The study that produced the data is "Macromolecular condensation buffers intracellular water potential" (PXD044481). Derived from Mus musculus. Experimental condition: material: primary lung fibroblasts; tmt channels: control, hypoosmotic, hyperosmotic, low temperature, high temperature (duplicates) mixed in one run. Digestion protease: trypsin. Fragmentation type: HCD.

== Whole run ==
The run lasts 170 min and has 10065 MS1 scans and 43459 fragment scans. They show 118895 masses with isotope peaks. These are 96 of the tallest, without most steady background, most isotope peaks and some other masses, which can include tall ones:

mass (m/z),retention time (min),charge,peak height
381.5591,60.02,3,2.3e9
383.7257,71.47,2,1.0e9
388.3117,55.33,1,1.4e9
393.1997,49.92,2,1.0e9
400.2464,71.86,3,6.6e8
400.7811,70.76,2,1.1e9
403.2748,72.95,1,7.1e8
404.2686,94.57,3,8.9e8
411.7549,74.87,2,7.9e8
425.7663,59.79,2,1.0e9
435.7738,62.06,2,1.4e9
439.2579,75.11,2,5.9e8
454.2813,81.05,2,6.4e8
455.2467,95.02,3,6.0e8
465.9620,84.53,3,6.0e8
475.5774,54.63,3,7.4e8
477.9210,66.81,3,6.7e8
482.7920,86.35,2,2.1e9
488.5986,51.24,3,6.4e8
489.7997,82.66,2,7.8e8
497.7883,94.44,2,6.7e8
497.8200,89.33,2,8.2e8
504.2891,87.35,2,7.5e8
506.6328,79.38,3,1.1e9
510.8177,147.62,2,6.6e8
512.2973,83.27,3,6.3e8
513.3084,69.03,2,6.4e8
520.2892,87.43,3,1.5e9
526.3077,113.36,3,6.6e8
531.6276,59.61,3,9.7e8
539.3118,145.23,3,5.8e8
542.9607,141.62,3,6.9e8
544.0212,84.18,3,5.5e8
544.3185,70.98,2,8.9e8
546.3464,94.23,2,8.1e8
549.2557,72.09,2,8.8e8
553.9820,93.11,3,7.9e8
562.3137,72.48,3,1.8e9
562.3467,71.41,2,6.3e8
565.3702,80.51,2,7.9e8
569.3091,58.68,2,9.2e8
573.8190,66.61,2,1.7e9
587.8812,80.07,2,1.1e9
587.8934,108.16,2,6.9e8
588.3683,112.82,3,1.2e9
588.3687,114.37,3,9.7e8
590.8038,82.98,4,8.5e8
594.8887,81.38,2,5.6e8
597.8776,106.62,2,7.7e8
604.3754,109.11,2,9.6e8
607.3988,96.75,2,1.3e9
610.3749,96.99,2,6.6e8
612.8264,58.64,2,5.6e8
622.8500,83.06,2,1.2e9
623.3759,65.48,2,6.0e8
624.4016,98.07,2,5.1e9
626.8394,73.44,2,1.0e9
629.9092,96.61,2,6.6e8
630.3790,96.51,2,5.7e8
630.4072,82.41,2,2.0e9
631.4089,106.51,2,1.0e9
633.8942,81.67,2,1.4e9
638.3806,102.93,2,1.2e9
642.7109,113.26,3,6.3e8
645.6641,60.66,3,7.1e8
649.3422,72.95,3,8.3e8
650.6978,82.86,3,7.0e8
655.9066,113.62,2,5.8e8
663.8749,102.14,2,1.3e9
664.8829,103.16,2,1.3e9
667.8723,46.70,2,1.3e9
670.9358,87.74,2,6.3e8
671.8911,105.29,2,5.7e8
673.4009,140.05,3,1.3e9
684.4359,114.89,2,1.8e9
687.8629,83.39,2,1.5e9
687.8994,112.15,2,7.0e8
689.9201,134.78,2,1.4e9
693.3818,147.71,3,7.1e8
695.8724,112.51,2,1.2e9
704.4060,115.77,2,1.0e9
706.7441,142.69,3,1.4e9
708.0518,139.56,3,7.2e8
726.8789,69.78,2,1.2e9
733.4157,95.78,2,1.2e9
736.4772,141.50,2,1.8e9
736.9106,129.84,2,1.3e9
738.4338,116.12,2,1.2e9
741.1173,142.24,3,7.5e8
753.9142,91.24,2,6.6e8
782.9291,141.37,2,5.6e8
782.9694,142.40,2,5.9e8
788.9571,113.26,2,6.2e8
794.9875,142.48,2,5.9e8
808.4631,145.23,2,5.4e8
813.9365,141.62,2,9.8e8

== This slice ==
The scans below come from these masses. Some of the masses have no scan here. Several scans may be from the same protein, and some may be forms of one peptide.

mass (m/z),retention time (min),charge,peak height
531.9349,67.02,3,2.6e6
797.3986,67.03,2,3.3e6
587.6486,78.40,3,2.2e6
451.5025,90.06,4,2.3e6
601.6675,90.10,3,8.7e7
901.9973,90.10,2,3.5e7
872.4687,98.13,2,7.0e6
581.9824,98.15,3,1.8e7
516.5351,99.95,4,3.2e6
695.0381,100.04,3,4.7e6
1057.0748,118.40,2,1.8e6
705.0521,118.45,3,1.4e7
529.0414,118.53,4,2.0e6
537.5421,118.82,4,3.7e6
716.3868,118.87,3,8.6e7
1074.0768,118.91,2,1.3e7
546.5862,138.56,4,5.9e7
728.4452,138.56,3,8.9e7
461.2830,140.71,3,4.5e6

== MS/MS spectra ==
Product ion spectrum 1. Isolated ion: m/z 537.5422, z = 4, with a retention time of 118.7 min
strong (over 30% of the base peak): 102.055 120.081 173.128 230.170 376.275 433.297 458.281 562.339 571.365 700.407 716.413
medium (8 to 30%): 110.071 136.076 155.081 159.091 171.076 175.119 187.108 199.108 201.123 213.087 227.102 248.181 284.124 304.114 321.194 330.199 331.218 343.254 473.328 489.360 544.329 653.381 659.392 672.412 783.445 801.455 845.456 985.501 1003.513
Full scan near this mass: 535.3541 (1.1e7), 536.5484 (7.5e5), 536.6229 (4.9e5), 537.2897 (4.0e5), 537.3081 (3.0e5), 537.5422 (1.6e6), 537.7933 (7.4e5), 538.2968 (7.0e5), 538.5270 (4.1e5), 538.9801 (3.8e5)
Labelled peaks: {"376.275": "y1", "433.297": "y2", "562.339": "y3", "659.392": "y4", "330.199": "y4^2", "716.413": "y5", "845.456": "y6", "343.254": "b1", "458.281": "b2", "571.365": "b3", "700.407": "b4", "801.455": "b5", "1003.513": "b7", "544.329": "y3-18", "321.194": "y4-18^2", "783.445": "b5-18", "985.501": "b7-18", "672.412": "a4", "155.081": "internal GP", "173.128": "internal SL-28", "187.108": "internal VS", "199.108": "internal PE-28", "201.123": "internal SL", "227.102": "internal PE", "284.124": "internal EGP", "304.114": "internal TSD", "102.055": "immonium E", "230.170": "intact tag"}
Proposed sequence: (tmt)-LDIETSDVSLEGPEGK(tmt), secure
Source protein: AHNAK nucleoprotein (Ahnak, E9Q616)

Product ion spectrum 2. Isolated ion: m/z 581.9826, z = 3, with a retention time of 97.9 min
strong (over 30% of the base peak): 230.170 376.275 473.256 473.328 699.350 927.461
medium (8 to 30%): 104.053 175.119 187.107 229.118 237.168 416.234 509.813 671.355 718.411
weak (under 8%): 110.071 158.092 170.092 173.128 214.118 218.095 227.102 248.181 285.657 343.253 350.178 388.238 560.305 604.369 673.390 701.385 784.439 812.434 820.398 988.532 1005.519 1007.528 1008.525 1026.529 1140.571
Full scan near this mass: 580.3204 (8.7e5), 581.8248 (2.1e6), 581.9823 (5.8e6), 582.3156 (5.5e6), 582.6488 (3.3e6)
Labelled peaks: {"376.275": "y1", "473.328": "y2", "237.168": "y2^2", "604.369": "y3", "718.411": "y4", "416.234": "b2", "473.256": "b3", "699.350": "b5", "812.434": "b6", "927.461": "b7", "1026.529": "b8", "1140.571": "b9", "701.385": "y4-17", "1008.525": "b8-18", "388.238": "a2", "671.355": "a5", "784.439": "a6", "214.118": "internal VN", "227.102": "internal PE", "229.118": "internal LD", "104.053": "immonium M", "230.170": "intact tag"}
Proposed sequence: (tmt)-GEGPELDVNMPK(tmt), secure
Source protein: AHNAK nucleoprotein (Ahnak, E9Q616)

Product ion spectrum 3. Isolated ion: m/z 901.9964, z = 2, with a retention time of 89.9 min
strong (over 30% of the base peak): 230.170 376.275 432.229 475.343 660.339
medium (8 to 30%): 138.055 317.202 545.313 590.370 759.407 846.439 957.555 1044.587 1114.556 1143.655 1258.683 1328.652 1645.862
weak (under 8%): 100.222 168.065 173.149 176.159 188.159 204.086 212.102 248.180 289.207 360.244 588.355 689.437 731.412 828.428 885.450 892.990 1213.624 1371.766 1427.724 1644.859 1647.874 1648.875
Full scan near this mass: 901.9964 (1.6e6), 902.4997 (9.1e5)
Labelled peaks: {"376.275": "y1", "475.343": "y2", "590.370": "y3", "689.437": "y4", "957.555": "y7", "1044.587": "y8", "1143.655": "y9", "1258.683": "y10", "1371.766": "y11", "317.202": "b1", "432.229": "b2", "545.313": "b3", "660.339": "b4", "759.407": "b5", "846.439": "b6", "1114.556": "b9", "1213.624": "b10", "1328.652": "b11", "1427.724": "b12", "828.428": "b6-18", "885.450": "b7-18", "289.207": "a1", "731.412": "a5", "892.990": "precursor-18^2", "212.102": "internal PN", "230.170": "intact tag"}
Proposed sequence: (tmt)-SDIDVSGPNVDVK(tmt), secure
Source protein: AHNAK nucleoprotein (Ahnak, E9Q616)

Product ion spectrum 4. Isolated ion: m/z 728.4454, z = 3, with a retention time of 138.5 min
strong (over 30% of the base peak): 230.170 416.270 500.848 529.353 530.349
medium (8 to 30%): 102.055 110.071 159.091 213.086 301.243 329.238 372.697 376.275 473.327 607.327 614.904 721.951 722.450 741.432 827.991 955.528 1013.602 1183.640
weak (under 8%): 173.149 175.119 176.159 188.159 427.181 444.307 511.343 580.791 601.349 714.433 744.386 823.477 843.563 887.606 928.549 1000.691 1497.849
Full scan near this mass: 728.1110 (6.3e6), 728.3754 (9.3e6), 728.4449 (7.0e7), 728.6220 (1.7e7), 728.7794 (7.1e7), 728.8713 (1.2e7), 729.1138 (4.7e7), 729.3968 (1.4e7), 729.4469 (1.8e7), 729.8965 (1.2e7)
Labelled peaks: {"376.275": "y1", "473.327": "y2", "530.349": "y3", "887.606": "y4", "444.307": "y4^2", "1000.691": "y5", "500.848": "y5^2", "614.904": "y7^2", "721.951": "y9^2", "827.991": "y11^2", "329.238": "b1", "416.270": "b2", "529.353": "b3", "741.432": "b5", "955.528": "b7", "1183.640": "b9", "511.343": "b3-18", "301.243": "a1", "213.086": "internal PD", "427.181": "internal PDVD", "230.170": "intact tag", "722.450": "y9^2 13C"}
Proposed sequence: (tmt)-VSLPDVDLDLK(tmt)GPK(tmt), secure
Source protein: AHNAK nucleoprotein (Ahnak, E9Q616)

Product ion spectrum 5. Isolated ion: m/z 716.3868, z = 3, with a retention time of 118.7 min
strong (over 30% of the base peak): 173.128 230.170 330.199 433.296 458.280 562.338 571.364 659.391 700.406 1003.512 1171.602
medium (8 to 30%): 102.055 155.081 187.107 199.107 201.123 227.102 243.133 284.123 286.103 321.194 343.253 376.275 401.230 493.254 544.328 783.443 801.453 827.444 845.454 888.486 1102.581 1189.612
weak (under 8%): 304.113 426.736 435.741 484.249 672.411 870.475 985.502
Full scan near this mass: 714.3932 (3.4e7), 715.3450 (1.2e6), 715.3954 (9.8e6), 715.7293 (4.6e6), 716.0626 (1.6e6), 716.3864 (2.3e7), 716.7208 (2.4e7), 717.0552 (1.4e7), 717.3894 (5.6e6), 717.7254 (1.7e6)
Same neutral mass as scan 1, in a different charge state and at about the same time. Recurring here: scan 1's b5, b7, y1, y2, y3, y4, y4^2 and y6.
Labelled peaks: {"376.275": "y1", "433.296": "y2", "562.338": "y3", "659.391": "y4", "330.199": "y4^2", "845.454": "y6", "343.253": "b1", "458.280": "b2", "571.364": "b3", "700.406": "b4", "801.453": "b5", "888.486": "b6", "1003.512": "b7", "1102.581": "b8", "1189.612": "b9", "544.328": "y3-18", "321.194": "y4-18^2", "827.444": "y6-18", "783.443": "b5-18", "870.475": "b6-18", "985.502": "b7-18", "1171.602": "b9-18", "672.411": "a4", "155.081": "internal GP", "173.128": "internal SL-28", "187.107": "internal VS", "199.107": "internal PE-28", "201.123": "internal SL", "227.102": "internal PE", "243.133": "internal IE", "284.123": "internal EGP", "286.103": "internal TSD-18", "304.113": "internal TSD", "102.055": "immonium E", "230.170": "intact tag"}
Proposed sequence: (tmt)-LDIETSDVSLEGPEGK(tmt), secure
Source protein: AHNAK nucleoprotein (Ahnak, E9Q616)

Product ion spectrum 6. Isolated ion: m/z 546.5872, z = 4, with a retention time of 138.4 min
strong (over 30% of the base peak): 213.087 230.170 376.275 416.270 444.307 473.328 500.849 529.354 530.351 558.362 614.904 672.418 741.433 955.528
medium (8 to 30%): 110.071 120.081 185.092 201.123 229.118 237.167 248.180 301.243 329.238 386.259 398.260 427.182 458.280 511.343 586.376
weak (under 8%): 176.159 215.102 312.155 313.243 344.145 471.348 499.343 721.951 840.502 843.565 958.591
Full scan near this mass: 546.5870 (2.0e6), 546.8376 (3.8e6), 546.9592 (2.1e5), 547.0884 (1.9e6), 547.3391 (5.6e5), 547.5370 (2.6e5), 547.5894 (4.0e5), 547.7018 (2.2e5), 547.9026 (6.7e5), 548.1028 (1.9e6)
The same neutral mass as scan 4, in a different charge state and at about the same time. Recurring here: scan 4's b7, y1, y2, y3, y4^2, y5^2, y7^2 and y9^2.
Labelled peaks: {"376.275": "y1", "473.328": "y2", "237.167": "y2^2", "530.351": "y3", "444.307": "y4^2", "500.849": "y5^2", "558.362": "y6^2", "614.904": "y7^2", "672.418": "y8^2", "721.951": "y9^2", "329.238": "b1", "416.270": "b2", "529.354": "b3", "741.433": "b5", "840.502": "b6", "955.528": "b7", "398.260": "b2-18", "511.343": "b3-18", "301.243": "a1", "185.092": "internal PD-28", "201.123": "internal SL", "213.087": "internal PD", "215.102": "internal DV", "229.118": "internal DL", "312.155": "internal PDV", "344.145": "internal DLD", "427.182": "internal PDVD", "471.348": "internal LK(tmt)", "586.376": "internal DLK(tmt)", "230.170": "intact tag"}
Proposed sequence: (tmt)-VSLPDVDLDLK(tmt)GPK(tmt), secure
Source protein: AHNAK nucleoprotein (Ahnak, E9Q616)

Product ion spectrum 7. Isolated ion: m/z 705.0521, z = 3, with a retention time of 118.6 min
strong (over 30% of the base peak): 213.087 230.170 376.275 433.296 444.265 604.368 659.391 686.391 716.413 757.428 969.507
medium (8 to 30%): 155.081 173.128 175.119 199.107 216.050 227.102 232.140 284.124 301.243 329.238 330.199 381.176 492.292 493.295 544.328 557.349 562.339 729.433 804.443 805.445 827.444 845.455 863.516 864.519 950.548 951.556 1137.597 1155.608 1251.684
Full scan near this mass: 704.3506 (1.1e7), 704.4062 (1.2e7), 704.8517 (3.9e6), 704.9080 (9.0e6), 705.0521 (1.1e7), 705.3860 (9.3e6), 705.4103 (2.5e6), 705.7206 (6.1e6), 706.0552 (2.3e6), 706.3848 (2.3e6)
Labelled peaks: {"376.275": "y1", "433.296": "y2", "562.339": "y3", "659.391": "y4", "330.199": "y4^2", "716.413": "y5", "845.455": "y6", "329.238": "b1", "444.265": "b2", "557.349": "b3", "686.391": "b4", "757.428": "b5", "969.507": "b7", "1155.608": "b9", "544.328": "y3-18", "827.444": "y6-18", "1137.597": "b9-18", "301.243": "a1", "729.433": "a5", "155.081": "internal GP", "199.107": "internal PE-28", "213.087": "internal PD", "227.102": "internal PE", "284.124": "internal APD", "230.170": "intact tag"}
Proposed sequence: (tmt)-VDIEAPDVSIEGPEGK(tmt), secure
Source protein: AHNAK nucleoprotein (Ahnak, E9Q616)

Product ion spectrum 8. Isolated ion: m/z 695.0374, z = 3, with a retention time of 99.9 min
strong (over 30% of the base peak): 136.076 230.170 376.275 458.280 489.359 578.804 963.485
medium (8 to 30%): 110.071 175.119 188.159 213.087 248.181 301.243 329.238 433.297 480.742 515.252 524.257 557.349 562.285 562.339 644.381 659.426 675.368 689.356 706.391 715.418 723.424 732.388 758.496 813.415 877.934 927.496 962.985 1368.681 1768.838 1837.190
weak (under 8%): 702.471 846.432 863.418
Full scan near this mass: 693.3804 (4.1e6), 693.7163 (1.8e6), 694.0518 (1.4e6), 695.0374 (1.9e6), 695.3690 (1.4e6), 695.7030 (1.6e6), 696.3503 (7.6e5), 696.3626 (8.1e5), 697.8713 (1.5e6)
Labelled peaks: none
Proposed sequence: unidentified

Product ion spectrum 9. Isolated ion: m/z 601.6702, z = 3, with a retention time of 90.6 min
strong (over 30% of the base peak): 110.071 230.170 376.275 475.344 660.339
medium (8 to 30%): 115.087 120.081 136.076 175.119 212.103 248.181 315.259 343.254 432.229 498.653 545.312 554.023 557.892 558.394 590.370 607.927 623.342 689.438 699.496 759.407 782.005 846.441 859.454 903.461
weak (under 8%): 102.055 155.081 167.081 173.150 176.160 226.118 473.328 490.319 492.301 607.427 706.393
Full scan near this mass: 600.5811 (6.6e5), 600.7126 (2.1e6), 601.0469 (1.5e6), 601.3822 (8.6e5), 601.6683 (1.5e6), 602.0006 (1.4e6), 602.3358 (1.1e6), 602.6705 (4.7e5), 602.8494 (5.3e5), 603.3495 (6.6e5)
The same neutral mass as scan 3, in a different charge state. Shared peaks include scan 3's b3, b4, b5, b6, y1, y2, y3 and y4.
Labelled peaks: {"376.275": "y1", "475.344": "y2", "590.370": "y3", "689.438": "y4", "432.229": "b2", "545.312": "b3", "660.339": "b4", "759.407": "b5", "846.441": "b6", "903.461": "b7", "230.170": "intact tag"}
Proposed sequence: (tmt)-SDIDVSGPNVDVK(tmt), secure
Source protein: AHNAK nucleoprotein (Ahnak, E9Q616)

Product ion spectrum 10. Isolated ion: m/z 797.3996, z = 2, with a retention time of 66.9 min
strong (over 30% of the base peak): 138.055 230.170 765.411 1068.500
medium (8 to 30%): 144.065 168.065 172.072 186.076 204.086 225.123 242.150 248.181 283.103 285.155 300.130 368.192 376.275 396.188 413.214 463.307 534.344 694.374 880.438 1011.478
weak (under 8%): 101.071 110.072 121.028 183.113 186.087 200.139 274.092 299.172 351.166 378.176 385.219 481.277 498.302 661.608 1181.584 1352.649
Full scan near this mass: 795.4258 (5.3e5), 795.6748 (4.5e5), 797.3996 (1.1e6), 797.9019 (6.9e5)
Labelled peaks: {"376.275": "y1", "463.307": "y2", "534.344": "y3", "694.374": "y4", "765.411": "y5", "880.438": "y6", "1011.478": "y7", "1068.500": "y8", "1181.584": "y9", "1352.649": "y11", "242.150": "b2", "299.172": "b3", "413.214": "b4", "225.123": "b2-17", "396.188": "b4-17", "385.219": "a4", "172.072": "internal GN", "186.087": "internal QG", "285.155": "internal GNI", "300.130": "internal QGN", "101.071": "immonium Q", "230.170": "intact tag"}
Proposed sequence: LQGNIGMDAC(cam)ASK(tmt), secure
Source protein: AHNAK nucleoprotein (Ahnak, E9Q616)

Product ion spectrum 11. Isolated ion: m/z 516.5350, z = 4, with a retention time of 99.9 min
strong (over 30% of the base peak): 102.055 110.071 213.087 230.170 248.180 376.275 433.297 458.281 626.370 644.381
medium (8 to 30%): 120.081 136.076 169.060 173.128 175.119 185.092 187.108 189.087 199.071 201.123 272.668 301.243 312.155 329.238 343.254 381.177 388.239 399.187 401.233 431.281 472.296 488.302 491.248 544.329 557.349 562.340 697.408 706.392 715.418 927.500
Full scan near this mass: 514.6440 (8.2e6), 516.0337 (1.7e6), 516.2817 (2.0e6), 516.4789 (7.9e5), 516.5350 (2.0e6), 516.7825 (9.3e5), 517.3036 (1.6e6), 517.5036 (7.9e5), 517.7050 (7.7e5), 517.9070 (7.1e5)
Labelled peaks: {"376.275": "y1", "433.297": "y2", "562.340": "y3", "706.392": "y5", "329.238": "b1", "458.281": "b2", "557.349": "b3", "644.381": "b4", "715.418": "b5", "927.500": "b7", "544.329": "y3-18", "272.668": "y3-18^2", "626.370": "b4-18", "697.408": "b5-18", "301.243": "a1", "173.128": "internal SI-28", "185.092": "internal PD-28", "187.108": "internal VS", "201.123": "internal SI", "213.087": "internal PD", "312.155": "internal PDV", "399.187": "internal PDVS", "102.055": "immonium E", "230.170": "intact tag"}
Proposed sequence: (tmt)-VEVSAPDVSIEGSEGK(tmt) via the M+2 peak, secure
Source protein: AHNAK nucleoprotein (Ahnak, E9Q616)

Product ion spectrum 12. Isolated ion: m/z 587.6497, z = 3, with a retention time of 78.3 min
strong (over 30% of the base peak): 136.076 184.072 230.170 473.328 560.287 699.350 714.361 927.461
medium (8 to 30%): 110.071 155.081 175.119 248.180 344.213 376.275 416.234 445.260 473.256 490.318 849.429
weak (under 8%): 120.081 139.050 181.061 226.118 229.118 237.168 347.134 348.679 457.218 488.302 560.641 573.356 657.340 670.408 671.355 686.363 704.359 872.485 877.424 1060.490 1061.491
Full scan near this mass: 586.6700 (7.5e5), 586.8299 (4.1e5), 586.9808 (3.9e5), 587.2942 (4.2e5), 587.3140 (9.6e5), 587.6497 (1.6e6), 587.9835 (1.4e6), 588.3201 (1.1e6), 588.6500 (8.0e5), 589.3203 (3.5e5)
Labelled peaks: {"376.275": "y1", "473.328": "y2", "237.168": "y2^2", "416.234": "b2", "473.256": "b3", "699.350": "b5", "927.461": "b7", "670.408": "y4-64", "445.260": "a3", "671.355": "a5", "230.170": "intact tag"}
Proposed sequence: (tmt)-GEGPELDVNM(ox)PK(tmt) via the M+1 peak, secure
Source protein: AHNAK nucleoprotein (Ahnak, E9Q616)

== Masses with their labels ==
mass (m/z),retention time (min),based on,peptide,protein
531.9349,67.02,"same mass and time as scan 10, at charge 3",LQGNIGMDAC(cam)ASK(tmt),Ahnak
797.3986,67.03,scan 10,LQGNIGMDAC(cam)ASK(tmt),Ahnak
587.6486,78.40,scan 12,(tmt)-GEGPELDVNM(ox)PK(tmt) via the M+1 peak,Ahnak
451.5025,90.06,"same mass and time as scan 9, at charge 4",(tmt)-SDIDVSGPNVDVK(tmt),Ahnak
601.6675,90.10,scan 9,(tmt)-SDIDVSGPNVDVK(tmt),Ahnak
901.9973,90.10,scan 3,(tmt)-SDIDVSGPNVDVK(tmt),Ahnak
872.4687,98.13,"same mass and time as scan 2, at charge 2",(tmt)-GEGPELDVNMPK(tmt),Ahnak
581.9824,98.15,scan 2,(tmt)-GEGPELDVNMPK(tmt),Ahnak
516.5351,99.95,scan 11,(tmt)-VEVSAPDVSIEGSEGK(tmt) via the M+2 peak,Ahnak
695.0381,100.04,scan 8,unassigned,-
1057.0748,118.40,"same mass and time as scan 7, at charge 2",(tmt)-VDIEAPDVSIEGPEGK(tmt),Ahnak
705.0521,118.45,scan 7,(tmt)-VDIEAPDVSIEGPEGK(tmt),Ahnak
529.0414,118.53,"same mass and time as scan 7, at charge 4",(tmt)-VDIEAPDVSIEGPEGK(tmt),Ahnak
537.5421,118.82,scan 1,(tmt)-LDIETSDVSLEGPEGK(tmt),Ahnak
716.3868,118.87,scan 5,(tmt)-LDIETSDVSLEGPEGK(tmt),Ahnak
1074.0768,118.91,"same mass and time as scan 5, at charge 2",(tmt)-LDIETSDVSLEGPEGK(tmt),Ahnak
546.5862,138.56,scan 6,(tmt)-VSLPDVDLDLK(tmt)GPK(tmt),Ahnak
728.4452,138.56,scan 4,(tmt)-VSLPDVDLDLK(tmt)GPK(tmt),Ahnak
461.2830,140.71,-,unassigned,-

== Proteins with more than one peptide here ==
- Scans 1, 2, 3, 4, 5, 6, 7, 9, 10, 11 and 12: 7 peptides of AHNAK nucleoprotein (Ahnak, E9Q616). These scans cover residues 397-409, 784-799, 903-915, 1012-1023, 1066-1079, 1161-1176 and 1413-1428 of its 5656 residues.